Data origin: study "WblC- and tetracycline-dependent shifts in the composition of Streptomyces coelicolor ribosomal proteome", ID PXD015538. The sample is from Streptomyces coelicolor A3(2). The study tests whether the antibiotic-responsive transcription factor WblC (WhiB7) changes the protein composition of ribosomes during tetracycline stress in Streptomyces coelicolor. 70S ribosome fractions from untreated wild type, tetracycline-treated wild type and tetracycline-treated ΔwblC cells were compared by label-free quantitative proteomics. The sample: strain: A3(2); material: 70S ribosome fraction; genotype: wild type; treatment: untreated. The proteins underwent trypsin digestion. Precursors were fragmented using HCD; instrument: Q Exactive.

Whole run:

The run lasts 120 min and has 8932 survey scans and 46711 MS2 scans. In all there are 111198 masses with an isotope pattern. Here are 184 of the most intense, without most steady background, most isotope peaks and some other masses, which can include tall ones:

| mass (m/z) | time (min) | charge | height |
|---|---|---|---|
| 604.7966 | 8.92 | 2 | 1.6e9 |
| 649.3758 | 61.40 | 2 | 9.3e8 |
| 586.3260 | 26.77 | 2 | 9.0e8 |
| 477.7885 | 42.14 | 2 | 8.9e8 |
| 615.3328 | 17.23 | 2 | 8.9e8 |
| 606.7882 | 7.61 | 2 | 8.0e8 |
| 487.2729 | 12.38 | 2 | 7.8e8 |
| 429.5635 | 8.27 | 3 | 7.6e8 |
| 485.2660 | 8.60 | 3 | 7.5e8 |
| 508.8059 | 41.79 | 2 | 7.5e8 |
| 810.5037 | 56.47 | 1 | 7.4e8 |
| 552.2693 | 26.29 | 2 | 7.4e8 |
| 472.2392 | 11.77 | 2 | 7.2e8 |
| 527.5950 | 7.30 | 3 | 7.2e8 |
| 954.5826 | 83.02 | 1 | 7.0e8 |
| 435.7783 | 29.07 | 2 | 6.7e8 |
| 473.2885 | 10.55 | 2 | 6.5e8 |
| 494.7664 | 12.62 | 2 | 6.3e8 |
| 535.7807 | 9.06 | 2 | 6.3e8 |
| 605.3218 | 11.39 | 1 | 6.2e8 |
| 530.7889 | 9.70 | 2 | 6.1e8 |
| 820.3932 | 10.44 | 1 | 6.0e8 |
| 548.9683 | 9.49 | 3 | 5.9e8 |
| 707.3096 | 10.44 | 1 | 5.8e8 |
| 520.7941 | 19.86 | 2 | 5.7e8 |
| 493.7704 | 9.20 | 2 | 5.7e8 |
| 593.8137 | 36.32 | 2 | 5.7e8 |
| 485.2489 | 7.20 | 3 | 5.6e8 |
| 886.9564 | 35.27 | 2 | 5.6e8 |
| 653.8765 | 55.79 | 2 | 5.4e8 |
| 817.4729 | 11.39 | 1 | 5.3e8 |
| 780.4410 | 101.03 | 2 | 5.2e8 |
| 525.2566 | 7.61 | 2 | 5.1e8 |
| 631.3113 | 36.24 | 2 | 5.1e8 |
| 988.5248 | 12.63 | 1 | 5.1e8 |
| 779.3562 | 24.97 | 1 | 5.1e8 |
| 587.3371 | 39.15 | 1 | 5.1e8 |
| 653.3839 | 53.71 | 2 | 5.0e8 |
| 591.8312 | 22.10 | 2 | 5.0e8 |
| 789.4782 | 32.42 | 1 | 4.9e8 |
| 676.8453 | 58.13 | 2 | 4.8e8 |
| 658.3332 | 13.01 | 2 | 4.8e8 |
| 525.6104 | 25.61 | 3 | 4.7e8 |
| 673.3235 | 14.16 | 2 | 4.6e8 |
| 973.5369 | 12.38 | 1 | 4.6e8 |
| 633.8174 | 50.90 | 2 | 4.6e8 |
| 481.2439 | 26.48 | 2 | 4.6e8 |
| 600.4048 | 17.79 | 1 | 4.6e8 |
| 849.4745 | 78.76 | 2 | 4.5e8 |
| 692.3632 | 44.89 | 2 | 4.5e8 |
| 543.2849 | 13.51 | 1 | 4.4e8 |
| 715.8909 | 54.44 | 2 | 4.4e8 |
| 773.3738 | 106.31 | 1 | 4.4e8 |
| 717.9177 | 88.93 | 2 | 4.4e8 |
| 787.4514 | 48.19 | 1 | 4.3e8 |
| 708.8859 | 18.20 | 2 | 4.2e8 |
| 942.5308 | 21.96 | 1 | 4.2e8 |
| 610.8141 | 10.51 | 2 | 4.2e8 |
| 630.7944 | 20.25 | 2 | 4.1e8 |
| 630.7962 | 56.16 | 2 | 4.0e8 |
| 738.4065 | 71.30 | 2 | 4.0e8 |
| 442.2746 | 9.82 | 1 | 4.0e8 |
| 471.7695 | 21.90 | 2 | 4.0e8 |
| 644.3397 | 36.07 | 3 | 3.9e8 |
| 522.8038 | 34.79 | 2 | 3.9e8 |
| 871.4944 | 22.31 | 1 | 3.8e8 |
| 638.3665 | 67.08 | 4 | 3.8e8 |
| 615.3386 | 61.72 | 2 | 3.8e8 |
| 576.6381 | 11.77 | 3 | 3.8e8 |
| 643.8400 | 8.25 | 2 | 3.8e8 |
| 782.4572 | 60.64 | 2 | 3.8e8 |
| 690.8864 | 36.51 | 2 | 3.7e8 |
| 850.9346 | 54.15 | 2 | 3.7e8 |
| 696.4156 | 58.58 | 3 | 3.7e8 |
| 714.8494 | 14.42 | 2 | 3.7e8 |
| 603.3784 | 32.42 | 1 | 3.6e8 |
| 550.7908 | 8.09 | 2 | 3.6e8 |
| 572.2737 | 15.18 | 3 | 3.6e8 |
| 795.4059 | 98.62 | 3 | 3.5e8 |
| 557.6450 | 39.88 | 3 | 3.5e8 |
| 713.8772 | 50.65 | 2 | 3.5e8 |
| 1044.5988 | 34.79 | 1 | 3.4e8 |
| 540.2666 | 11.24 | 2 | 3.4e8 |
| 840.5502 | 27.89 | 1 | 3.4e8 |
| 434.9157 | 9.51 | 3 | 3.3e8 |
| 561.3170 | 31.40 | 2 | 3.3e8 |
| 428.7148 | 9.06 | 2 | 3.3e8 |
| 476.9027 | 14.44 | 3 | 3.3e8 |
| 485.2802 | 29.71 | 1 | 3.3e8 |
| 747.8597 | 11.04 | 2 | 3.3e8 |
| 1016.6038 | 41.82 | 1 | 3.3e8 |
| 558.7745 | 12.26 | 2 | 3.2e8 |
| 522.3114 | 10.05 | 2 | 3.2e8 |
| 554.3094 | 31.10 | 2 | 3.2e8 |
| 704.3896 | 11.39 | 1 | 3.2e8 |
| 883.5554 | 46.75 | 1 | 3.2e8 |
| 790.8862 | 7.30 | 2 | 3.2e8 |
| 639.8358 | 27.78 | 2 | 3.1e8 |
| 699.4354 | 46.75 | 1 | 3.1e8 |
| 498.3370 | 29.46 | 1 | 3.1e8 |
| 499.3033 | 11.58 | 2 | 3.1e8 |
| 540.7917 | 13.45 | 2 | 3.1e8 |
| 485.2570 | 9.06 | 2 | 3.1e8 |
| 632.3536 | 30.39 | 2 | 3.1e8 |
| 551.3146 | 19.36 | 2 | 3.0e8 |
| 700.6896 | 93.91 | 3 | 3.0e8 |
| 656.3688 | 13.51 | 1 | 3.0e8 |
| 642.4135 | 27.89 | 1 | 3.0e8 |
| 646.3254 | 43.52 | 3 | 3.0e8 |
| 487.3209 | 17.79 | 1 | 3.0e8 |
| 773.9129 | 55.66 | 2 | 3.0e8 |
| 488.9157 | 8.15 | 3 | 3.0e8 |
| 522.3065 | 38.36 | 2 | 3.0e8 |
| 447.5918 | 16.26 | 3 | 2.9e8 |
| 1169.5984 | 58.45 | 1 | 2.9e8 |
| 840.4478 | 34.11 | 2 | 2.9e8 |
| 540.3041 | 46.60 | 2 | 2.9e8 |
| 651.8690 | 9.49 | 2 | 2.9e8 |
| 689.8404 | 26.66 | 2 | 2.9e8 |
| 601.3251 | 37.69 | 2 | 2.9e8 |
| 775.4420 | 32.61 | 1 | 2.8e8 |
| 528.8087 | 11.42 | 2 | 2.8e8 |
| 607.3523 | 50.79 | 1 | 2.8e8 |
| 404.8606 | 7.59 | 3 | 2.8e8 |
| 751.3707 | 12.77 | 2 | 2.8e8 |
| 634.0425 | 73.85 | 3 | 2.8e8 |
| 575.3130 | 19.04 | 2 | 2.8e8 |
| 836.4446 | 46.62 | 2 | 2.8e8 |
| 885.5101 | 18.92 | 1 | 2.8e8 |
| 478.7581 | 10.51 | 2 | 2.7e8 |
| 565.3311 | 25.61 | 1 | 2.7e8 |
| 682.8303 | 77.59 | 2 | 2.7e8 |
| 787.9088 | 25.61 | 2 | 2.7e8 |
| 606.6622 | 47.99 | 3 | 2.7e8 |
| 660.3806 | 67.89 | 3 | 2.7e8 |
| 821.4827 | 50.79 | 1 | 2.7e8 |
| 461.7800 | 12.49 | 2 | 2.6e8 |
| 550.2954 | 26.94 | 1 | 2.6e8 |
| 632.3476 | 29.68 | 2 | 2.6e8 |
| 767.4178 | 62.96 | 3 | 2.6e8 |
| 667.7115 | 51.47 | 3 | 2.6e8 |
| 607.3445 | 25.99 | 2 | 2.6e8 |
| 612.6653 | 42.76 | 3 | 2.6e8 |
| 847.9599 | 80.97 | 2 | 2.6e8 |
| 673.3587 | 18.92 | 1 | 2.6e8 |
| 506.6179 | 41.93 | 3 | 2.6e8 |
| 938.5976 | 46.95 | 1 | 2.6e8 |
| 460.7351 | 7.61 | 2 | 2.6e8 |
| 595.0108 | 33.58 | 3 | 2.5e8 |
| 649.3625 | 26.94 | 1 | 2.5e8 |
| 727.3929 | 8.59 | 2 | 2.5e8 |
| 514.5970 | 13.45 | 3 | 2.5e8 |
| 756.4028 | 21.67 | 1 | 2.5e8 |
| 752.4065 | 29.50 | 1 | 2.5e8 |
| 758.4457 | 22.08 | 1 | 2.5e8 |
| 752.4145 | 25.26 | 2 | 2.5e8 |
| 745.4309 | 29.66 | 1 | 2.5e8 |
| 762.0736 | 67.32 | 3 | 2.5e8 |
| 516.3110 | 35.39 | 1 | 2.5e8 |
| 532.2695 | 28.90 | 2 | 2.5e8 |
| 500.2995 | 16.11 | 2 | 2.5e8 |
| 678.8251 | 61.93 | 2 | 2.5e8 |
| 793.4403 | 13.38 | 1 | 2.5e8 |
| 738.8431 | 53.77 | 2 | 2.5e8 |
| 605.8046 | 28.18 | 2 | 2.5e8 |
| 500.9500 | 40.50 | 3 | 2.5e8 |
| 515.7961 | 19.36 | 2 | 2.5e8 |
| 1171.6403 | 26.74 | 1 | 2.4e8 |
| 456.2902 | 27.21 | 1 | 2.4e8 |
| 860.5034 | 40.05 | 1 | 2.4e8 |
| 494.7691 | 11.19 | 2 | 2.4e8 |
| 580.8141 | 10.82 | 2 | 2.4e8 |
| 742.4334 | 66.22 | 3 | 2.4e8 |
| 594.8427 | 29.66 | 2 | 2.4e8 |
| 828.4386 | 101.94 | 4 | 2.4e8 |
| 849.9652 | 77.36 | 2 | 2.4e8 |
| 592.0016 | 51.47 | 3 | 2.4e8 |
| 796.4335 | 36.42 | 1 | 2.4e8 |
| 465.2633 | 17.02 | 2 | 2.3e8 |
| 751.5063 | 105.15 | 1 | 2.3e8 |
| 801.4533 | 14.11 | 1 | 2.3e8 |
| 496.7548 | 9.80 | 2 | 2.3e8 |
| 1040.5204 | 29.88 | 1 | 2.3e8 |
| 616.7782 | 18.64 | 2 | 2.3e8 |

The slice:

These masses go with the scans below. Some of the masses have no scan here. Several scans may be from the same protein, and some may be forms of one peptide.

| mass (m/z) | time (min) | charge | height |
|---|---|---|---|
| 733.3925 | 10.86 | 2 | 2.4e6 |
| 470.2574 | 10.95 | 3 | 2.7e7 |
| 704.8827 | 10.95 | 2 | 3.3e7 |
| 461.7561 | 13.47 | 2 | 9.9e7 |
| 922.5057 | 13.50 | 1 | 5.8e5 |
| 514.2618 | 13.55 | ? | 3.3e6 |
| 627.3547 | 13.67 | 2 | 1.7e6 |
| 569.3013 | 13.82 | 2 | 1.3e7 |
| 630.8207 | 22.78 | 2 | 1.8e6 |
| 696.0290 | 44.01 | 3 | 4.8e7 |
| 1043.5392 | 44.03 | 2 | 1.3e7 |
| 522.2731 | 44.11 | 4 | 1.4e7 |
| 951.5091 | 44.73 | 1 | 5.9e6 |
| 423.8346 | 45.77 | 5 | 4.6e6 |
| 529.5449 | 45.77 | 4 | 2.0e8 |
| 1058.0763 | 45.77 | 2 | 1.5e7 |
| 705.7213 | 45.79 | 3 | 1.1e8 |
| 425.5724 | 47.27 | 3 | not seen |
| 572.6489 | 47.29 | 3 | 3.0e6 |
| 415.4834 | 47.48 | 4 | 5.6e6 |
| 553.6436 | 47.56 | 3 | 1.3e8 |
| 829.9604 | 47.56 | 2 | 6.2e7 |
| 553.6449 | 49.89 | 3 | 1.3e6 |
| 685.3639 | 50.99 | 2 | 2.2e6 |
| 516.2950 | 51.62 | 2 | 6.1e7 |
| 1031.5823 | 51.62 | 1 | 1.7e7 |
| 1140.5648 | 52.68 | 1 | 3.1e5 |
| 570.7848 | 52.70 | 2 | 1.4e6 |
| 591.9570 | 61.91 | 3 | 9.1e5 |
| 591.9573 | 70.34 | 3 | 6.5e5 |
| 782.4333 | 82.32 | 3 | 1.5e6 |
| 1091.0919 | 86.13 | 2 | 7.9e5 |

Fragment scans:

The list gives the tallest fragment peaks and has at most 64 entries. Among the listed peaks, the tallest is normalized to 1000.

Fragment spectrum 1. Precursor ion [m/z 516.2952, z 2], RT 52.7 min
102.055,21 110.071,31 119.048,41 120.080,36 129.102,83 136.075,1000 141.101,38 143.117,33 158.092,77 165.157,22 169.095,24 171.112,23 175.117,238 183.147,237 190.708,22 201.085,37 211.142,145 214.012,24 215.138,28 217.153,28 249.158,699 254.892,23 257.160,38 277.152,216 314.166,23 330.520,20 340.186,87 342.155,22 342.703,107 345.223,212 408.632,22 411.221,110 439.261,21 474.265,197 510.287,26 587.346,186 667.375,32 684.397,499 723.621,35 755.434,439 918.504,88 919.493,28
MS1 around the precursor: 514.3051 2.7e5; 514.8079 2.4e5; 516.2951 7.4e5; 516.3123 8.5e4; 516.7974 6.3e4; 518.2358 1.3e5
Explained peaks: 175.117 y1, 345.223 y3, 474.265 y4, 587.346 y5, 684.397 y6, 342.703 y6++, 755.434 y7, 918.504 y8, 277.152 b2, 158.092 y1-NH3, 257.160 y2-NH3, 667.375 y6-NH3, 249.158 a2, 141.101 internal AP-CO, 143.117 internal AV-CO, 169.095 internal AP, 171.112 internal AV, 183.147 internal PL-CO, 201.085 internal EA, 211.142 internal PL, 314.166 internal LEA, 340.186 internal PLE, 411.221 internal APLE, 510.287 internal PLEAV, 102.055 immonium E, 136.075 immonium Y
Interpretation: LYAPLEAVR, 99%
Protein: Large ribosomal subunit protein uL1 (rplA, P48950)

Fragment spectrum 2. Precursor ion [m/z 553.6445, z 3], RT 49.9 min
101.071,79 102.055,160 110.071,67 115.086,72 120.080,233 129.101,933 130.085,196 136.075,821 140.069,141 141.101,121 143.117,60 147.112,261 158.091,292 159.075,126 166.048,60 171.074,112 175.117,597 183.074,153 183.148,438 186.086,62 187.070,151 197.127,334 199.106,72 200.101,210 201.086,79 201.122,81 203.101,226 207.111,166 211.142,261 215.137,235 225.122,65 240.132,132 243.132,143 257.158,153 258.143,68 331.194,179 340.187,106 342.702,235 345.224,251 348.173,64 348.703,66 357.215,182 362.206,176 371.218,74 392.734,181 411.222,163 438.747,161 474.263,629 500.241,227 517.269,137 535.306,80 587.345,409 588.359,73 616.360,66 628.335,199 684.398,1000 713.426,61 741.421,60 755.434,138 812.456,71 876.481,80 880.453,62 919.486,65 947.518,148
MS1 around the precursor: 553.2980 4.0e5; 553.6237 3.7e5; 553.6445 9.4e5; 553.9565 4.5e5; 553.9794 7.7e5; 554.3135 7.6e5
Compared with scan 1, this peptide measures about 627.34 Da heavier. Recurring here: that scan's y1, y3, y4, y5, y6, y6++ and y7.
Explained peaks: 175.117 y1, 345.224 y3, 474.263 y4, 587.345 y5, 684.398 y6, 342.702 y6++, 755.434 y7, 500.241 b4, 628.335 b5, 741.421 b6, 158.091 y1-NH3, 257.158 y2-NH3, 362.206 b6-H2O++, 201.122 a2, 713.426 a6, 183.074 internal EA-H2O, 183.148 internal PL-CO, 201.086 internal EA, 211.142 internal PL, 215.137 internal LE-CO, 225.122 internal LE-H2O, 243.132 internal LE, 411.222 internal APLE, 102.055 immonium E, 136.075 immonium Y
Interpretation: IDRDKLYAPLEAVR, 99%
Protein: Large ribosomal subunit protein uL1 (rplA, P48950)

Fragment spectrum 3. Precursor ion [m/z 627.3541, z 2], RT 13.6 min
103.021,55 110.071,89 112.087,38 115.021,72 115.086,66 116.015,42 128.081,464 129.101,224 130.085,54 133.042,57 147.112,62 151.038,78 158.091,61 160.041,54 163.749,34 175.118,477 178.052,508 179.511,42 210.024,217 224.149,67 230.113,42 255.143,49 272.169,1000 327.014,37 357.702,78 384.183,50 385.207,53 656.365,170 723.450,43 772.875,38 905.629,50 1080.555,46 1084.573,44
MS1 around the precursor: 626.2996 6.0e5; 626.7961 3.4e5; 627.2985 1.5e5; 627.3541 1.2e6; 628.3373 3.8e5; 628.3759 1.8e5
Explained peaks: nothing assigned
Interpretation: no confident match

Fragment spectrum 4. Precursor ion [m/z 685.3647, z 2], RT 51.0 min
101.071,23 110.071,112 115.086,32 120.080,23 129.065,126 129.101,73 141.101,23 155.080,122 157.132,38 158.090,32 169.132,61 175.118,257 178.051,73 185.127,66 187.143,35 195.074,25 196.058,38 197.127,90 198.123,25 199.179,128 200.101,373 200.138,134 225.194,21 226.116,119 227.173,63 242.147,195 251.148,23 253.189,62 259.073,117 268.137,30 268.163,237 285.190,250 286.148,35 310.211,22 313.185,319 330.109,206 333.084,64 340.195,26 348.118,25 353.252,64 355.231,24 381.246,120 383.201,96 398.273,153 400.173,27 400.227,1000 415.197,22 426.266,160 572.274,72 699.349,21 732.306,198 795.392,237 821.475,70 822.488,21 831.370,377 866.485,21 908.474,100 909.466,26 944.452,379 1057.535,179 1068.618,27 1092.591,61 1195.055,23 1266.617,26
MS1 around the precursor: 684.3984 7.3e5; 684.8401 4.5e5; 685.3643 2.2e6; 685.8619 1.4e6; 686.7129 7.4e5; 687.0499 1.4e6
Explained peaks: 175.118 y1, 400.227 y3, 572.274 y5, 732.306 y6, 831.370 y7, 944.452 y8, 1057.535 y9, 129.065 b2, 200.101 b3, 313.185 b4, 426.266 b5, 158.090 y1-NH3, 286.148 y2-NH3, 383.201 y3-NH3, 101.071 a2, 285.190 a4, 398.273 a5, 157.132 internal AL-CO, 185.127 internal AL, 198.123 internal PQ-CO, 199.179 internal LL-CO, 226.116 internal PQ, 227.173 internal LL, 242.147 internal GAL, 333.084 internal C[Carbamidomethyl]GD, 355.231 internal GALL
Interpretation: AGALLIVC[Carbamidomethyl]GDPQR, 99%
Protein: Uncharacterized protein (SCO5813, O69990)
Apparently also in the isolation window: EM[Oxidation]ALLPYTSTAR [z=2] - 348.118 b3, 795.392 y7, 908.474 y8, 1092.591 y10

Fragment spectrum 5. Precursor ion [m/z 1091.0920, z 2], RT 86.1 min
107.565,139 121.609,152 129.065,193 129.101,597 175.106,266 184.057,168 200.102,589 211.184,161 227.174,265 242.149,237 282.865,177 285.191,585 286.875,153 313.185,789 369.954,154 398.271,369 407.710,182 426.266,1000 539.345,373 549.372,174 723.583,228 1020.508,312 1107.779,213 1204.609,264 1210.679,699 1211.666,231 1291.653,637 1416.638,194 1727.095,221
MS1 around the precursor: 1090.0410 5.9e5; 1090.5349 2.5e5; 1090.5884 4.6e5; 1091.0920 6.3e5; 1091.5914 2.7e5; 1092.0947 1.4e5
Explained peaks: 175.106 y2, 1210.679 y12, 129.065 b2, 200.102 b3, 313.185 b4, 426.266 b5, 539.345 b6, 285.191 a4, 398.271 a5, 227.174 internal LL, 242.149 internal GAL
Interpretation: AGALLIVC[Carbamidomethyl]GDPQRINSVLGAGV via the M+1 peak, 90%
Protein: Uncharacterized protein (SCO5813, O69990)

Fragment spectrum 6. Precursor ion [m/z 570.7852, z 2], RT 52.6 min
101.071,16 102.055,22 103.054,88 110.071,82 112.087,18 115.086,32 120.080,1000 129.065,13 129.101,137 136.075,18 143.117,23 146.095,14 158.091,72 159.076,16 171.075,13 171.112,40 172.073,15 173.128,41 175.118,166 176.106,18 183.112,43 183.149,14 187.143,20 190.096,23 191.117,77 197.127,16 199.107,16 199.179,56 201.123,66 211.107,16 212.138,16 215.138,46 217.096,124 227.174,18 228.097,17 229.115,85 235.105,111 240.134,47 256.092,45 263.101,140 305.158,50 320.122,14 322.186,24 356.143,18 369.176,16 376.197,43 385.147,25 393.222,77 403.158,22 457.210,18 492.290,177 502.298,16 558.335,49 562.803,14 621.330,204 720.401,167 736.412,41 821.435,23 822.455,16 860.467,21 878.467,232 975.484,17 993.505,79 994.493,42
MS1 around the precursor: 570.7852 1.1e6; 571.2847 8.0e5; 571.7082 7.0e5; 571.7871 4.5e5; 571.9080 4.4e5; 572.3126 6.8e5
Explained peaks: 175.118 y1, 322.186 y2, 393.222 y3, 492.290 y4, 621.330 y5, 720.401 y6, 878.467 y8, 263.101 b2, 320.122 b3, 158.091 y1-NH3, 305.158 y2-NH3, 376.197 y3-NH3, 975.484 y9-H2O, 403.158 b4-H2O, 235.105 a2, 143.117 internal VA-CO, 159.076 internal GT, 171.112 internal VA, 173.128 internal TV-CO, 183.112 internal TV-H2O, 201.123 internal TV, 211.107 internal VE-H2O, 229.115 internal VE, 102.055 immonium E, 112.087 immonium R-NH3, 120.080 immonium F
Interpretation: FDGTVEVAFR, 99%
Protein: Large ribosomal subunit protein uL1 (rplA, P48950)

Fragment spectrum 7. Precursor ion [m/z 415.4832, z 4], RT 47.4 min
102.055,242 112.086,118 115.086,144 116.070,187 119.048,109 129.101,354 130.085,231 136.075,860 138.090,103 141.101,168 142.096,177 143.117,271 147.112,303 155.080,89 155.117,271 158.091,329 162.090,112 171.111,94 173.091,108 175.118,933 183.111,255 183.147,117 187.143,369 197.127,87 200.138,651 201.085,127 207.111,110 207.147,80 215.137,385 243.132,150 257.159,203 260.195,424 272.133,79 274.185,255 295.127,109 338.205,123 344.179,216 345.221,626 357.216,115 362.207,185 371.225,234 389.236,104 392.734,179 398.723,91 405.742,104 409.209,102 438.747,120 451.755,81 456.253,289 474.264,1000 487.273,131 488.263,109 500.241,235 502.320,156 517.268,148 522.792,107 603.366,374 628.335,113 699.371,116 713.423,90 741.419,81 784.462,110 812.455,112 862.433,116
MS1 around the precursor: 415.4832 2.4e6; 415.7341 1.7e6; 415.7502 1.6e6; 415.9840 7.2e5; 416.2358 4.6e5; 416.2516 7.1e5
Same neutral mass as scan 2, at another charge, but 2 min earlier. Shared peaks include that scan's b4, b5, b6, y1, y3 and y4.
Explained peaks: 175.118 y1, 274.185 y2, 345.221 y3, 474.264 y4, 500.241 b4, 628.335 b5, 741.419 b6, 488.263 b8++, 158.091 y1-NH3, 257.159 y2-NH3, 456.253 y4-H2O, 362.207 b6-H2O++, 713.423 a6, 102.055 immonium E, 112.086 immonium R-NH3, 136.075 immonium Y
Interpretation: IDRDKLYAPLEAVR, 99%
Protein: Large ribosomal subunit protein uL1 (rplA, P48950)

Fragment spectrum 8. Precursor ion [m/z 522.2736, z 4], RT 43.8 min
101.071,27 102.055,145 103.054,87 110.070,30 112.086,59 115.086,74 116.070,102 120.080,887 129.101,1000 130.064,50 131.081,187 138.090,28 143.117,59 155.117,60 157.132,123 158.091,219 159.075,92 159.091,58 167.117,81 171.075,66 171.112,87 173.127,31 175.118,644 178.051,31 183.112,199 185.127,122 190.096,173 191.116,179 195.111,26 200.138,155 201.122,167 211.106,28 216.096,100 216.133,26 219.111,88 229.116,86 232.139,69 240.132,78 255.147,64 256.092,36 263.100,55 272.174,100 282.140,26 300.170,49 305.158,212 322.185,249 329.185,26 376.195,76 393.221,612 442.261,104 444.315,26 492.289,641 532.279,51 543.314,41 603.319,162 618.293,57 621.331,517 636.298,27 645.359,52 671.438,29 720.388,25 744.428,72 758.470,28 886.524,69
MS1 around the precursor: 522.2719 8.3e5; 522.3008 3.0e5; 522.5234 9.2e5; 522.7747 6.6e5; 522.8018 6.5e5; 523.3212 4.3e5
Against scan 6, this peptide measures about 945.51 Da heavier. Recurring here: scan 6's y1, y2, y3, y4 and y5.
Explained peaks: 175.118 y1, 322.185 y2, 393.221 y3, 492.289 y4, 621.331 y5, 185.127 b2, 442.261 b4, 543.314 b5, 158.091 y1-NH3, 305.158 y2-NH3, 376.195 y3-NH3, 603.319 y5-H2O, 167.117 b2-H2O, 157.132 a2, 143.117 internal VA-CO, 171.112 internal VA, 173.127 internal TV-CO, 183.112 internal TV-H2O, 191.116 internal AF-CO, 200.138 internal AK, 201.122 internal TV, 211.106 internal VE-H2O, 216.133 internal SK, 219.111 internal AF, 229.116 internal VE, 263.100 internal FD, 102.055 immonium E, 112.086 immonium R-NH3, 120.080 immonium F
Interpretation: LAKETSTSKFDGTVEVAFR, 90%
Protein: Large ribosomal subunit protein uL1 (rplA, P48950)
Apparently also in the isolation window: SAGASVQLLAK [z=2] - 159.075 b2, 216.096 b3, 444.315 y4, 671.438 y6, 758.470 y7, 886.524 y9

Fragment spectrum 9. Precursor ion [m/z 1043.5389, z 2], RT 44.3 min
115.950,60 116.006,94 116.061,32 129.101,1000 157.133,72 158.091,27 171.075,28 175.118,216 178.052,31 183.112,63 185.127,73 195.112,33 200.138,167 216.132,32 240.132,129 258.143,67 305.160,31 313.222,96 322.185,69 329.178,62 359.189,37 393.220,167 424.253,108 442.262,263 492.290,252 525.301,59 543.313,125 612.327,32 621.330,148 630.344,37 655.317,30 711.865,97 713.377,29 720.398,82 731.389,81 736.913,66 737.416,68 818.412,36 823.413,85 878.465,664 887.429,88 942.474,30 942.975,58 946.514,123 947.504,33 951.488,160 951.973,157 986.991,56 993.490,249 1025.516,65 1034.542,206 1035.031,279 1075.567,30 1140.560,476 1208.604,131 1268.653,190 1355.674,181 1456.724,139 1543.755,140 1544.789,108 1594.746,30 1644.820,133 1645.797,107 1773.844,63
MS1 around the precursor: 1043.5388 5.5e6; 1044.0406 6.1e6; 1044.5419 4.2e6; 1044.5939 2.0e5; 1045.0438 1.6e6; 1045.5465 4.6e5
The same neutral mass as scan 8, in a different charge state and at about the same time. Recurring here: scan 8's b2, b4, b5, y1, y2, y3, y4 and y5.
Explained peaks: 175.118 y1, 322.185 y2, 393.220 y3, 492.290 y4, 621.330 y5, 720.398 y6, 878.465 y8, 993.490 y9, 1140.560 y10, 1268.653 y11, 1355.674 y12, 1456.724 y13, 1543.755 y14, 1644.820 y15, 1773.844 y16, 887.429 y16++, 951.488 y17++, 986.991 y18++, 185.127 b2, 313.222 b3, 442.262 b4, 543.313 b5, 630.344 b6, 731.389 b7, 818.412 b8, 946.514 b9, 1208.604 b11, 158.091 y1-NH3, 305.160 y2-NH3, 942.474 y17-H2O++, 424.253 b4-H2O, 525.301 b5-H2O, 612.327 b6-H2O, 713.377 b7-H2O, 1075.567 b10-H2O, 157.133 a2, 1034.542 p-H2O++, 1035.031 p-NH3++, 200.138 internal AK, 216.132 internal SK, 240.132 internal KE-H2O, 258.143 internal KE, 329.178 internal AKE, 359.189 internal KET, 942.975 y17-H2O++ M+1
Interpretation: LAKETSTSKFDGTVEVAFR, 99%
Protein: Large ribosomal subunit protein uL1 (rplA, P48950)

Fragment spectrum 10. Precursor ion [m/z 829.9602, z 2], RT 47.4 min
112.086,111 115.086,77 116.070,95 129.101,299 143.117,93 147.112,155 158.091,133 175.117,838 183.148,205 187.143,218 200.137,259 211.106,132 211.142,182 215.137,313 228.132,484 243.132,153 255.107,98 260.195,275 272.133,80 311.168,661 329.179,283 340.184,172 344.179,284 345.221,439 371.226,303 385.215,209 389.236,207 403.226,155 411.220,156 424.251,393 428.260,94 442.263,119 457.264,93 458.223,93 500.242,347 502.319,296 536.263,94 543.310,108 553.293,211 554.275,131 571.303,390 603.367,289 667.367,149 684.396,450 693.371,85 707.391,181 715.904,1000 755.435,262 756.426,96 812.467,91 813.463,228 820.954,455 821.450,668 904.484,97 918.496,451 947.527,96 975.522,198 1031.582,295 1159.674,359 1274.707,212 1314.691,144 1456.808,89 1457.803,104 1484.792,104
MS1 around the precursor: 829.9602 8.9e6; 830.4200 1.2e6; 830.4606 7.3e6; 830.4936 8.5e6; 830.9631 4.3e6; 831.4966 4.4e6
Same neutral mass as scan 7, at another charge and at about the same time. Shared peaks include that scan's b4, y1 and y3.
Explained peaks: 175.117 y1, 345.221 y3, 684.396 y6, 755.435 y7, 918.496 y8, 1031.582 y9, 1159.674 y10, 1274.707 y11, 715.904 y12++, 385.215 b3, 500.242 b4, 904.484 b7, 975.522 b8, 1314.691 b11, 693.371 b12++, 1484.792 b13, 158.091 y1-NH3, 667.367 y6-NH3, 707.391 y12-NH3++, 211.106 b2-H2O, 947.527 a8, 1456.808 a13, 820.954 p-H2O++, 821.450 p-NH3++, 183.148 internal PL-CO, 211.142 internal PL, 215.137 internal LE-CO, 243.132 internal LE, 272.133 internal DR, 340.184 internal PLE, 411.220 internal APLE, 112.086 immonium R-NH3, 1457.803 a13 M+1
Interpretation: IDRDKLYAPLEAVR, 99%
Protein: Large ribosomal subunit protein uL1 (rplA, P48950)

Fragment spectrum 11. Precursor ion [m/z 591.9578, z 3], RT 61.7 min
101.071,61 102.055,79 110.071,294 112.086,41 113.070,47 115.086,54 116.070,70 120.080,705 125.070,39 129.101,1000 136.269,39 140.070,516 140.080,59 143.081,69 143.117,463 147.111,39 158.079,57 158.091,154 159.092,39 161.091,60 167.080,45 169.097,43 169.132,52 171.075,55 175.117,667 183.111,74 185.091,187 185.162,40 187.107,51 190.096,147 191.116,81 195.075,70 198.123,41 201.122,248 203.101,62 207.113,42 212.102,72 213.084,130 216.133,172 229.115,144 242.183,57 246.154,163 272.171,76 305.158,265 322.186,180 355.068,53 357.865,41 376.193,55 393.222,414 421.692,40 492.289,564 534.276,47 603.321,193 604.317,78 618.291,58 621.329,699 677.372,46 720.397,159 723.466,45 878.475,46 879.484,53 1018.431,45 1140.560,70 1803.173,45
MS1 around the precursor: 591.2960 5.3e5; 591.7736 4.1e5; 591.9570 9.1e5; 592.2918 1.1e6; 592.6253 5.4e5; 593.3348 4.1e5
Against scan 9, the neutral mass is about 312.21 Da lighter. The peaks in common include scan 9's y1, y2, y3, y4, y5, y6, y8 and y10.
Explained peaks: 175.117 y1, 322.186 y2, 393.222 y3, 492.289 y4, 621.329 y5, 720.397 y6, 878.475 y8, 1140.560 y10, 158.091 y1-NH3, 305.158 y2-NH3, 376.193 y3-NH3, 603.321 y5-H2O, 213.084 b2-H2O, 102.055 a1, 203.101 a2, 183.111 internal TV-H2O, 198.123 internal SK-H2O, 201.122 internal TV, 216.133 internal SK, 229.115 internal VE, 112.086 immonium R-NH3, 120.080 immonium F
Interpretation: ETSTSKFDGTVEVAFR, 99%
Protein: Large ribosomal subunit protein uL1 (rplA, P48950)

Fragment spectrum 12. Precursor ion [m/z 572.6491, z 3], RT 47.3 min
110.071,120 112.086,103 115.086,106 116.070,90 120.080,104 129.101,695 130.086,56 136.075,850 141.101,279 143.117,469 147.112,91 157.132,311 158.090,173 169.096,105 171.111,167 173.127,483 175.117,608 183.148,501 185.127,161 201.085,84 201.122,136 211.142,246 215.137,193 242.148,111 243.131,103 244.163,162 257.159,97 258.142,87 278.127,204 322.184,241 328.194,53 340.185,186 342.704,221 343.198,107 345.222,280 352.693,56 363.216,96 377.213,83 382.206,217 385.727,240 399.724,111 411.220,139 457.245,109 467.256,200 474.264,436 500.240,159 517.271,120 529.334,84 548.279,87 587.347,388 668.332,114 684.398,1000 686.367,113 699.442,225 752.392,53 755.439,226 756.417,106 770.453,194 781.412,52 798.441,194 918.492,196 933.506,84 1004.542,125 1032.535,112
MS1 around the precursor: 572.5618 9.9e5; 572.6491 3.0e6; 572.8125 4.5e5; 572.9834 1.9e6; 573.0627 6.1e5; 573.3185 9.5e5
Explained peaks: 175.117 y1, 345.222 y3, 474.264 y4, 587.347 y5, 684.398 y6, 342.704 y6++, 755.439 y7, 918.492 y8, 500.240 b4, 798.441 b6, 399.724 b6++, 1032.535 b8, 686.367 b11++, 158.090 y1-NH3, 257.159 y2-NH3, 328.194 y3-NH3, 668.332 b5-NH3, 781.412 b6-NH3, 201.122 a2, 1004.542 a8, 141.101 internal AP-CO, 143.117 internal AV-CO, 169.096 internal AP, 171.111 internal AV, 183.148 internal PL-CO, 201.085 internal EA, 211.142 internal PL, 215.137 internal LE-CO, 243.131 internal LE, 340.185 internal PLE, 411.220 internal APLE, 457.245 internal RDK[Carbamidomethyl], 112.086 immonium R-NH3, 136.075 immonium Y
Interpretation: IDRDK[Carbamidomethyl]LYAPLEAVR, 45%; alternatively [Carbamidomethyl]-IDRDKLYAPLEAVR, 20%; alternatively something unlisted, 35%
The doubt is over which residue is modified.
Protein: Large ribosomal subunit protein uL1 (rplA, P48950), if the peptide is right

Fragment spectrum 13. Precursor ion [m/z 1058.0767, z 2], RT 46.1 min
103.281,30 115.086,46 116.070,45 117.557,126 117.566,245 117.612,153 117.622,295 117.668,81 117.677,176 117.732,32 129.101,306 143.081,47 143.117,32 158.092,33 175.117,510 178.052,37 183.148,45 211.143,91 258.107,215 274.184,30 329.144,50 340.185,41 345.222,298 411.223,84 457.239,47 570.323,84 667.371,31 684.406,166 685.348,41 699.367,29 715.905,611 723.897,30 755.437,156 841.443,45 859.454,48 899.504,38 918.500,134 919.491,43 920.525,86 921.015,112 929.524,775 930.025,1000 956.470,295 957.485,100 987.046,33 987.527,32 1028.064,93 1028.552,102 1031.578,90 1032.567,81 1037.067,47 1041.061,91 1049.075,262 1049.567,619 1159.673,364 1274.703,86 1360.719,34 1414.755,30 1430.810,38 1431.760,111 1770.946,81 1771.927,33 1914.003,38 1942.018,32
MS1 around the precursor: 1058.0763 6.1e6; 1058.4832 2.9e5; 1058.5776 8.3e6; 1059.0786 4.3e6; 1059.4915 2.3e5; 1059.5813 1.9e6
Relative to scan 2, the neutral mass is about 456.23 Da heavier. Recurring here: that scan's y1, y3, y6 and y7. Moved by the same mass: scan 2's b4 to 956.470 (b9 here).
Explained peaks: 175.117 y1, 274.184 y2, 345.222 y3, 684.406 y6, 755.437 y7, 918.500 y8, 1031.578 y9, 1159.673 y10, 1274.703 y11, 1430.810 y12, 715.905 y12++, 929.524 y16++, 987.046 y17++, 143.081 b2, 258.107 b3, 329.144 b4, 457.239 b5, 570.323 b6, 685.348 b7, 841.443 b8, 956.470 b9, 1360.719 b12, 1431.760 b13, 1770.946 b16, 158.092 y1-NH3, 667.371 y6-NH3, 920.525 y16-H2O++, 921.015 y16-NH3++, 115.086 a2, 1049.075 p-H2O++, 1049.567 p-NH3++, 183.148 internal PL-CO, 211.143 internal PL, 340.185 internal PLE, 411.223 internal APLE, 930.025 y16++ M+1
Interpretation: AADAKIDRDKLYAPLEAVR, 99%
Protein: Large ribosomal subunit protein uL1 (rplA, P48950)

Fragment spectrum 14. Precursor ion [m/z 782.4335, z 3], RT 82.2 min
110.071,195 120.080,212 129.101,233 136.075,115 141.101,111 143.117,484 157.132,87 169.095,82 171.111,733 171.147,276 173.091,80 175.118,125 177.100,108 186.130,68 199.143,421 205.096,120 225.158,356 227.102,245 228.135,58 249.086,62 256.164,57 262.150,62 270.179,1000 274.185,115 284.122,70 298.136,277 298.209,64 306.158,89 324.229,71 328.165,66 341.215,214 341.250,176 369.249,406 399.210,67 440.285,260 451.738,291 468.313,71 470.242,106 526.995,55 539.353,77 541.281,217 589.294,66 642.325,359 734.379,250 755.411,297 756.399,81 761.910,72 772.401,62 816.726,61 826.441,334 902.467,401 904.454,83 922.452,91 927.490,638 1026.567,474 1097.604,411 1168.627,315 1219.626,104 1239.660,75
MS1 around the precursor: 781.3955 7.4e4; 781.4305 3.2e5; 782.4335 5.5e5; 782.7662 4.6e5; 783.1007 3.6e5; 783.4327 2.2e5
Explained peaks: 175.118 y1, 262.150 y2, 399.210 y3, 470.242 y4, 541.281 y5, 642.325 y6, 755.411 y7, 826.441 y8, 927.490 y9, 1026.567 y10, 1097.604 y11, 1168.627 y12, 1239.660 y13, 761.910 y16++, 171.111 b2, 270.179 b3, 369.249 b4, 468.313 b5, 539.353 b6, 143.117 a2, 341.250 a4, 171.147 internal VV-CO, 173.091 internal TA, 199.143 internal VV, 227.102 internal PE, 228.135 internal LN, 284.122 internal GPE, 298.136 internal PEA, 298.209 internal VVV, 110.071 immonium H
Interpretation: AVVVVALNGGPEAAAVTALTAAHSR, 99%
Protein: Uncharacterized protein (SCO5813, O69990)

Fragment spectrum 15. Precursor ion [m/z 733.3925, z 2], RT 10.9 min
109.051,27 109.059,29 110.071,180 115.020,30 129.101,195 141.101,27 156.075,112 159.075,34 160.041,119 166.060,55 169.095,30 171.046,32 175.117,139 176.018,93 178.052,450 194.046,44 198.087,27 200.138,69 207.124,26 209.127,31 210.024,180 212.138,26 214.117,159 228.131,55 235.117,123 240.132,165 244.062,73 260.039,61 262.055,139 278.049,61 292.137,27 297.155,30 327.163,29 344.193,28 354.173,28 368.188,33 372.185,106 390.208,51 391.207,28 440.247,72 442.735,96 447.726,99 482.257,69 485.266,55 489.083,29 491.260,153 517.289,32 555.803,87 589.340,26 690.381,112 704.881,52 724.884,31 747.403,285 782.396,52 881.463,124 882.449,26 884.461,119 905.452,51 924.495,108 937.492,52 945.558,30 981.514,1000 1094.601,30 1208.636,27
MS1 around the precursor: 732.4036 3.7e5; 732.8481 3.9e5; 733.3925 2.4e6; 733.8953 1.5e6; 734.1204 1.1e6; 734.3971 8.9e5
Explained peaks: 175.117 y1, 589.340 y5, 690.381 y6, 747.403 y7, 884.461 y8, 442.735 y8++, 981.514 y9, 491.260 y9++, 1094.601 y10, 1208.636 y11, 704.881 y13++, 159.075 b2, 372.185 b4, 485.266 b5, 482.257 y9-H2O++, 240.132 b3-H2O, 354.173 b4-H2O, 724.884 p-NH3++, 200.138 internal NL-CO, 207.124 internal PH-CO, 214.117 internal VN, 228.131 internal NL, 235.117 internal PH, 292.137 internal PHG, 110.071 immonium H
Interpretation: GTVNLPHGTGK[Carbamidomethyl]TAR, 70%; alternatively something unlisted, 30%
Protein: Large ribosomal subunit protein uL1 (rplA, P48950), if the peptide is right

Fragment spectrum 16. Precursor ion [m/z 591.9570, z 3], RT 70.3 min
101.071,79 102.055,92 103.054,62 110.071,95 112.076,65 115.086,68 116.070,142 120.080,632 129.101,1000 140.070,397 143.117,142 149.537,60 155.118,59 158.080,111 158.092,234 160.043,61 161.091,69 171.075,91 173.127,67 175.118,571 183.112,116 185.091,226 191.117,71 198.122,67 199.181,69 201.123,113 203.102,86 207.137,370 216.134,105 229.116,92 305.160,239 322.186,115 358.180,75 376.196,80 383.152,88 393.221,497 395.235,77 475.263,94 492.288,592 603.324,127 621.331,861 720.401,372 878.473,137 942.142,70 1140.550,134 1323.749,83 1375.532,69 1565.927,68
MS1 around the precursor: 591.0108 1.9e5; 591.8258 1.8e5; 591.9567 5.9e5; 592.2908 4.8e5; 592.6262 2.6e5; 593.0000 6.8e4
The same precursor as scan 11, but 9 min later. The peaks in common include that scan's y1, y2, y3, y4, y5, y6, y8 and y10.
Explained peaks: 175.118 y1, 322.186 y2, 393.221 y3, 492.288 y4, 621.331 y5, 720.401 y6, 878.473 y8, 1140.550 y10, 158.092 y1-NH3, 305.160 y2-NH3, 376.196 y3-NH3, 475.263 y4-NH3, 603.324 y5-H2O, 102.055 a1, 203.102 a2, 173.127 internal TV-CO, 183.112 internal TV-H2O, 198.122 internal SK-H2O, 201.123 internal TV, 216.134 internal SK, 229.116 internal VE, 120.080 immonium F
Interpretation: ETSTSKFDGTVEVAFR, 99%
Protein: Large ribosomal subunit protein uL1 (rplA, P48950)

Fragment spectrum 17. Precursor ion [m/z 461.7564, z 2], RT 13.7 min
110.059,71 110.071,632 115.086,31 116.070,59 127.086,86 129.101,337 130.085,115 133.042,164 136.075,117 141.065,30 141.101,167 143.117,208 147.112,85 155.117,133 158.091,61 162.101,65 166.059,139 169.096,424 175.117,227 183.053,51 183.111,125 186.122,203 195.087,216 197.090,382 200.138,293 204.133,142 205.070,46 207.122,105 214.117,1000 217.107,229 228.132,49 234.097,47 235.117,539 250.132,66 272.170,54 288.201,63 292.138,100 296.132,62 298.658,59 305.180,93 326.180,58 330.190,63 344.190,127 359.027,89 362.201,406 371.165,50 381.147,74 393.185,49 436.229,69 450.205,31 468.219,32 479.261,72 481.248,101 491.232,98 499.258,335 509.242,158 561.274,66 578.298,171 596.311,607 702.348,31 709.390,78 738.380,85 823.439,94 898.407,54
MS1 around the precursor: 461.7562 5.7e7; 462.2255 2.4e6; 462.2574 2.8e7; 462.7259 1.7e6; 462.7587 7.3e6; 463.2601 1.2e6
Explained peaks: 147.112 y1, 204.133 y2, 305.180 y3, 362.201 y4, 499.258 y5, 250.132 y5++, 596.311 y6, 298.658 y6++, 709.390 y7, 823.439 y8, 214.117 b2, 129.101 y1-H2O, 130.085 y1-NH3, 344.190 y4-H2O, 481.248 y5-H2O, 578.298 y6-H2O, 197.090 b2-NH3, 702.348 b7-NH3, 186.122 a2, 195.087 internal HG, 200.138 internal NL-CO, 207.122 internal PH-CO, 228.132 internal NL, 235.117 internal PH, 292.138 internal PHG, 296.132 internal HGT, 393.185 internal PHGT, 450.205 internal PHGTG, 110.071 immonium H
Interpretation: VNLPHGTGK, 99%
Protein: Large ribosomal subunit protein uL1 (rplA, P48950)

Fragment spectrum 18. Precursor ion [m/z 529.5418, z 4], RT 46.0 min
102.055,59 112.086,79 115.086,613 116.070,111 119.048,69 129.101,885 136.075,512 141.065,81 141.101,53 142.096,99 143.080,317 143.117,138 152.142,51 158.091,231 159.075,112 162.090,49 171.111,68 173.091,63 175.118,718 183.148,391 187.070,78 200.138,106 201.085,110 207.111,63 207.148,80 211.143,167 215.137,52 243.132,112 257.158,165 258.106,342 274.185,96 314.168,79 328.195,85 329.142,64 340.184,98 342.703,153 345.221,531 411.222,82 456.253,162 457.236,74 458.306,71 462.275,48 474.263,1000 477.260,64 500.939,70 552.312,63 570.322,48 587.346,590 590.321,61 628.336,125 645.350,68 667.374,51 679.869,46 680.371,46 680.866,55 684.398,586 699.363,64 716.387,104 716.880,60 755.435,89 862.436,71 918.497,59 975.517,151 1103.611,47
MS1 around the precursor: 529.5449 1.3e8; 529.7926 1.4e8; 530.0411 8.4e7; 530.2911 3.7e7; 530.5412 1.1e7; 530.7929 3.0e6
Same neutral mass as scan 13, at another charge and at about the same time. Recurring here: that scan's b5, b6, y1, y2, y3, y6, y7 and y8.
Explained peaks: 175.118 y1, 274.185 y2, 345.221 y3, 474.263 y4, 587.346 y5, 684.398 y6, 342.703 y6++, 755.435 y7, 918.497 y8, 143.080 b2, 258.106 b3, 329.142 b4, 457.236 b5, 570.322 b6, 158.091 y1-NH3, 257.158 y2-NH3, 328.195 y3-NH3, 456.253 y4-H2O, 667.374 y6-NH3, 552.312 b6-H2O, 590.321 b11-H2O++, 115.086 a2, 143.117 internal AV-CO, 159.075 internal AD-CO, 171.111 internal AV, 173.091 internal EA-CO, 183.148 internal PL-CO, 187.070 internal AD, 200.138 internal AK, 201.085 internal EA, 211.143 internal PL, 215.137 internal LE-CO, 243.132 internal LE, 314.168 internal LEA, 340.184 internal PLE, 411.222 internal APLE, 102.055 immonium E, 112.086 immonium R-NH3, 136.075 immonium Y
Interpretation: AADAKIDRDKLYAPLEAVR, 99%
Protein: Large ribosomal subunit protein uL1 (rplA, P48950)

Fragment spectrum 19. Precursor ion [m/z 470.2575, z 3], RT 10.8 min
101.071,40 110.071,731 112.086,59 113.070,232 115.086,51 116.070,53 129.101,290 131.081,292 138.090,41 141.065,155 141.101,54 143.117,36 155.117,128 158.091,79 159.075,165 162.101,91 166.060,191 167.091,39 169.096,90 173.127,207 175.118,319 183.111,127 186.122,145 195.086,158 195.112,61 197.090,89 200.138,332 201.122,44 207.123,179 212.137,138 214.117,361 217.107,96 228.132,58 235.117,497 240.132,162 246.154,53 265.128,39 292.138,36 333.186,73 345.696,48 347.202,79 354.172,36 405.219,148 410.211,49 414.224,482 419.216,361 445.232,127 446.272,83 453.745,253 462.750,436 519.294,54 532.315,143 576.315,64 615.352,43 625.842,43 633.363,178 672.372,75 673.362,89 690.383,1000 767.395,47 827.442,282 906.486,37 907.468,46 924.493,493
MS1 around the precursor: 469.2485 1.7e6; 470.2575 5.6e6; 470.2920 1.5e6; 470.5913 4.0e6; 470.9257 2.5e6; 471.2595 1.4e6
Explained peaks: 175.118 y1, 246.154 y2, 347.202 y3, 532.315 y5, 633.363 y6, 690.383 y7, 345.696 y7++, 827.442 y8, 414.224 y8++, 924.493 y9, 462.750 y9++, 519.294 y10++, 576.315 y11++, 625.842 y12++, 159.075 b2, 158.091 y1-NH3, 615.352 y6-H2O, 672.372 y7-H2O, 673.362 y7-NH3, 405.219 y8-H2O++, 906.486 y9-H2O, 907.468 y9-NH3, 453.745 y9-H2O++, 141.065 b2-H2O, 240.132 b3-H2O, 354.172 b4-H2O, 131.081 a2, 167.091 internal HG-CO, 173.127 internal TV-CO, 183.111 internal TV-H2O, 186.122 internal GK, 195.086 internal HG, 200.138 internal NL-CO, 201.122 internal TV, 207.123 internal PH-CO, 214.117 internal VN, 228.132 internal NL, 235.117 internal PH, 292.138 internal PHG, 110.071 immonium H, 112.086 immonium R-NH3
Interpretation: GTVNLPHGTGKTAR, 99%
Protein: Large ribosomal subunit protein uL1 (rplA, P48950)

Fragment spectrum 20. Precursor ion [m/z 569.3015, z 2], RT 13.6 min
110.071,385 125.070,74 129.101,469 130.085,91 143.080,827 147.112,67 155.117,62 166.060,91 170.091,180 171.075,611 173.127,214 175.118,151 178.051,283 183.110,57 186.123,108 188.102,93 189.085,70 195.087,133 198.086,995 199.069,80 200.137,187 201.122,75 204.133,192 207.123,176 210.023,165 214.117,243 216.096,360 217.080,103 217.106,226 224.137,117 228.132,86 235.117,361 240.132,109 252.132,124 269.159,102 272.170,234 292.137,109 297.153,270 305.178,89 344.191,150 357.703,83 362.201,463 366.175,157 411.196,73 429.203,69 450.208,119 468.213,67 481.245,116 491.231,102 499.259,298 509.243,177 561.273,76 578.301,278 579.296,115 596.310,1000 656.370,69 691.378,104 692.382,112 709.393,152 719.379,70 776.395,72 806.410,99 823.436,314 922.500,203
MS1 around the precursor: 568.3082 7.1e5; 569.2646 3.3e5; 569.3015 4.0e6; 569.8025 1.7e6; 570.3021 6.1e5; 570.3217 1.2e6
Against scan 17, this peptide measures about 215.09 Da heavier. The peaks in common include that scan's y1, y2, y3, y4, y5, y6, y7 and y8. Shifted by that mass: that scan's b2 to 429.203 (b4 here).
Explained peaks: 147.112 y1, 204.133 y2, 305.178 y3, 362.201 y4, 499.259 y5, 596.310 y6, 709.393 y7, 823.436 y8, 922.500 y9, 216.096 b2, 429.203 b4, 776.395 b7, 129.101 y1-H2O, 130.085 y1-NH3, 186.123 y2-H2O, 344.191 y4-H2O, 481.245 y5-H2O, 578.301 y6-H2O, 691.378 y7-H2O, 806.410 y8-NH3, 198.086 b2-H2O, 297.153 b3-H2O, 411.196 b4-H2O, 188.102 a2, 173.127 internal TV-CO, 183.110 internal TV-H2O, 195.087 internal HG, 200.137 internal NL-CO, 201.122 internal TV, 207.123 internal PH-CO, 214.117 internal VN, 228.132 internal NL, 235.117 internal PH, 292.137 internal PHG, 450.208 internal PHGTG, 110.071 immonium H
Interpretation: [Carbamidomethyl]-GTVNLPHGTGK, 70%; alternatively something unlisted, 30%
Protein: Large ribosomal subunit protein uL1 (rplA, P48950), if the peptide is right

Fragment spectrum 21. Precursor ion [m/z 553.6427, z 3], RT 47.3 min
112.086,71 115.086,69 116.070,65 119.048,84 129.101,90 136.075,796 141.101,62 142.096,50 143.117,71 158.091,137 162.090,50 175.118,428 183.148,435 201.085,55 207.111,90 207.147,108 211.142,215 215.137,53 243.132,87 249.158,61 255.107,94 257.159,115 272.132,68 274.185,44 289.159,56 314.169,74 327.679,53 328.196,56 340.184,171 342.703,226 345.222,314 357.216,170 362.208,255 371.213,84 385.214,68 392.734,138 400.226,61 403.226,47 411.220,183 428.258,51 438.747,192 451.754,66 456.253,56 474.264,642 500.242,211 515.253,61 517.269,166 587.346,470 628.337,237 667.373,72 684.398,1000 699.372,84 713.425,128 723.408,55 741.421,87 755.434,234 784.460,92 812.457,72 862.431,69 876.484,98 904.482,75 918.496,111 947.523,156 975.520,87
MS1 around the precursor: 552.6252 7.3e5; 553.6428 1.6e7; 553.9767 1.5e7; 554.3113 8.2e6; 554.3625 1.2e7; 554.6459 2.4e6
The same neutral mass as scan 10, at another charge and at about the same time. Recurring here: scan 10's b4, b7, b8, y1, y3, y6, y7 and y8.
Explained peaks: 175.118 y1, 274.185 y2, 345.222 y3, 474.264 y4, 587.346 y5, 684.398 y6, 342.703 y6++, 755.434 y7, 918.496 y8, 385.214 b3, 500.242 b4, 628.337 b5, 741.421 b6, 371.213 b6++, 904.482 b7, 975.520 b8, 158.091 y1-NH3, 257.159 y2-NH3, 328.196 y3-NH3, 456.253 y4-H2O, 667.373 y6-NH3, 723.408 b6-H2O, 362.208 b6-H2O++, 713.425 a6, 876.484 a7, 947.523 a8, 183.148 internal PL-CO, 201.085 internal EA, 211.142 internal PL, 215.137 internal LE-CO, 243.132 internal LE, 272.132 internal DR, 314.169 internal LEA, 340.184 internal PLE, 400.226 internal RDK, 411.220 internal APLE, 515.253 internal DRDK, 112.086 immonium R-NH3, 136.075 immonium Y
Interpretation: IDRDKLYAPLEAVR, 99%
Protein: Large ribosomal subunit protein uL1 (rplA, P48950)

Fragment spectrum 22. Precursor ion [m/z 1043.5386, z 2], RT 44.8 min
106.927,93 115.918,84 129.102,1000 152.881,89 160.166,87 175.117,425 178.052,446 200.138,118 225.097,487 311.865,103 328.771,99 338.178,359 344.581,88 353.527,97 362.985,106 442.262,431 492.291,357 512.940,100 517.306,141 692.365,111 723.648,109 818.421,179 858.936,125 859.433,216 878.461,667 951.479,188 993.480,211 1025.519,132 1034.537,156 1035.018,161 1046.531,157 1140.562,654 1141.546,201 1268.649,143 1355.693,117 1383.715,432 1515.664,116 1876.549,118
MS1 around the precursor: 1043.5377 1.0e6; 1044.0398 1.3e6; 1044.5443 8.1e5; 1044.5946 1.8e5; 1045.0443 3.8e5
The same precursor as scan 9. The peaks in common include that scan's y1, y4, y8, y9, y10, y11, y12 and y17++.
Explained peaks: 175.117 y1, 492.291 y4, 878.461 y8, 993.480 y9, 1140.562 y10, 1268.649 y11, 1355.693 y12, 951.479 y17++, 442.262 b4, 818.421 b8, 1034.537 p-H2O++, 1035.018 p-NH3++, 200.138 internal AK
Interpretation: LAKETSTSKFDGTVEVAFR, 99%
Protein: Large ribosomal subunit protein uL1 (rplA, P48950)

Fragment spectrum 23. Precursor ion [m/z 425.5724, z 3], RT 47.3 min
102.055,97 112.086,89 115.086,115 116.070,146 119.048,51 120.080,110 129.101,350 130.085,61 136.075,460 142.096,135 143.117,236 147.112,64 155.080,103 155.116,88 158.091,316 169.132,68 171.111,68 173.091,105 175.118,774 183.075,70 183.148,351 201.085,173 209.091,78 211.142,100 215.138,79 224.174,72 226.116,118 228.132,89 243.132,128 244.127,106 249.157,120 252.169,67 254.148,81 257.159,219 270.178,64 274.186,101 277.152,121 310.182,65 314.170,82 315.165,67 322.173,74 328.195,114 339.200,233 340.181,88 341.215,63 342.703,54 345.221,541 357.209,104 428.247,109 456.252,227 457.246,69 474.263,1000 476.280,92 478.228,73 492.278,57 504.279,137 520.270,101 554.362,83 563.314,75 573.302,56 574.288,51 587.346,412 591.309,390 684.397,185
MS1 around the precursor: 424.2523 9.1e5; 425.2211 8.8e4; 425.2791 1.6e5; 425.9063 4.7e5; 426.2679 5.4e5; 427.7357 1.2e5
Relative to scan 1, this peptide measures about 243.12 Da heavier. Shared peaks include scan 1's y1, y3, y4, y5, y6 and y6++. Shifted by that mass: scan 1's b2 to 520.270 (b4 here).
Explained peaks: 175.118 y1, 274.186 y2, 345.221 y3, 474.263 y4, 587.346 y5, 684.397 y6, 342.703 y6++, 244.127 b2, 357.209 b3, 520.270 b4, 591.309 b5, 158.091 y1-NH3, 257.159 y2-NH3, 328.195 y3-NH3, 456.252 y4-H2O, 226.116 b2-H2O, 339.200 b3-H2O, 340.181 b3-NH3, 573.302 b5-H2O, 574.288 b5-NH3, 492.278 a4, 563.314 a5, 143.117 internal AV-CO, 171.111 internal AV, 173.091 internal EA-CO, 183.075 internal EA-H2O, 183.148 internal PL-CO, 201.085 internal EA, 211.142 internal PL, 215.138 internal LE-CO, 243.132 internal LE, 249.157 internal LY-CO, 277.152 internal LY, 314.170 internal LEA, 476.280 internal KLYA, 102.055 immonium E, 112.086 immonium R-NH3, 136.075 immonium Y
Interpretation: DKLYAPLEAVR, 98%
Protein: Large ribosomal subunit protein uL1 (rplA, P48950)

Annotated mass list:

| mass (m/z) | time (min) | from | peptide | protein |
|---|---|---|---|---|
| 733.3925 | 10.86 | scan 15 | GTVNLPHGTGK[Carbamidomethyl]TAR (uncertain) | rplA, if the peptide is right |
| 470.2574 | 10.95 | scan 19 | GTVNLPHGTGKTAR | rplA |
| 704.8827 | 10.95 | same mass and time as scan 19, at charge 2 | GTVNLPHGTGKTAR | rplA |
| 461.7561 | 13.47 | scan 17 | VNLPHGTGK | rplA |
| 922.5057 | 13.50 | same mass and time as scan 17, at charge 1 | VNLPHGTGK | rplA |
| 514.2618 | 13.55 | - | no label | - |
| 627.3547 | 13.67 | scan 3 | no label | - |
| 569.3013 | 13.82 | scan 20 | [Carbamidomethyl]-GTVNLPHGTGK (uncertain) | rplA, if the peptide is right |
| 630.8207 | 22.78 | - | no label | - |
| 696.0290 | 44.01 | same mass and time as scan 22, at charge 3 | LAKETSTSKFDGTVEVAFR | rplA |
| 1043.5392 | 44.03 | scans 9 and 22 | LAKETSTSKFDGTVEVAFR | rplA |
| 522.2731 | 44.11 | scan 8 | LAKETSTSKFDGTVEVAFR | rplA |
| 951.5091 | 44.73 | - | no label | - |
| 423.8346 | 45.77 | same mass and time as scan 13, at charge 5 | AADAKIDRDKLYAPLEAVR | rplA |
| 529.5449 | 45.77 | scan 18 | AADAKIDRDKLYAPLEAVR | rplA |
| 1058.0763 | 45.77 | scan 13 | AADAKIDRDKLYAPLEAVR | rplA |
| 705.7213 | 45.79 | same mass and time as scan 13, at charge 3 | AADAKIDRDKLYAPLEAVR | rplA |
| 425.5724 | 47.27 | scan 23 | DKLYAPLEAVR | rplA |
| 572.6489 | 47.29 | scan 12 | IDRDK[Carbamidomethyl]LYAPLEAVR (only a guess) | rplA, if the peptide is right |
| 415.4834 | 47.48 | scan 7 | IDRDKLYAPLEAVR | rplA |
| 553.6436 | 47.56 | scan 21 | IDRDKLYAPLEAVR | rplA |
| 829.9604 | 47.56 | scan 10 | IDRDKLYAPLEAVR | rplA |
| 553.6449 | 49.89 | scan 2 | IDRDKLYAPLEAVR | rplA |
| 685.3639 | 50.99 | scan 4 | AGALLIVC[Carbamidomethyl]GDPQR | Uncharacterized protein (O69990) |
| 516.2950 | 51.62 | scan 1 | LYAPLEAVR | rplA |
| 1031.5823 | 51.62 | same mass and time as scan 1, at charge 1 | LYAPLEAVR | rplA |
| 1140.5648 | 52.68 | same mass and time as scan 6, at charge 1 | FDGTVEVAFR | rplA |
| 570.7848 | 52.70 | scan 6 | FDGTVEVAFR | rplA |
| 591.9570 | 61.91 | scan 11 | ETSTSKFDGTVEVAFR | rplA |
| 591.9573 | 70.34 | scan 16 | ETSTSKFDGTVEVAFR | rplA |
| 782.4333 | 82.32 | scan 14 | AVVVVALNGGPEAAAVTALTAAHSR | Uncharacterized protein (O69990) |
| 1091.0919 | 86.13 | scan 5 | AGALLIVC[Carbamidomethyl]GDPQRINSVLGAGV via the M+1 peak | Uncharacterized protein (O69990) |

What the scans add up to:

- Scans 1, 2, 6, 7, 8, 9, 10, 11, 13, 16, 17, 18, 19, 21, 22 and 23: 9 peptides of Large ribosomal subunit protein uL1 (rplA, P48950). These scans cover residues 10-47 and 61-74 of its 241 residues. Scans 12, 15 and 20 may belong here too.
- Scans 4, 5 and 14: 3 peptides of Uncharacterized protein (SCO5813, O69990). These scans cover residues 166-212 of its 212 residues.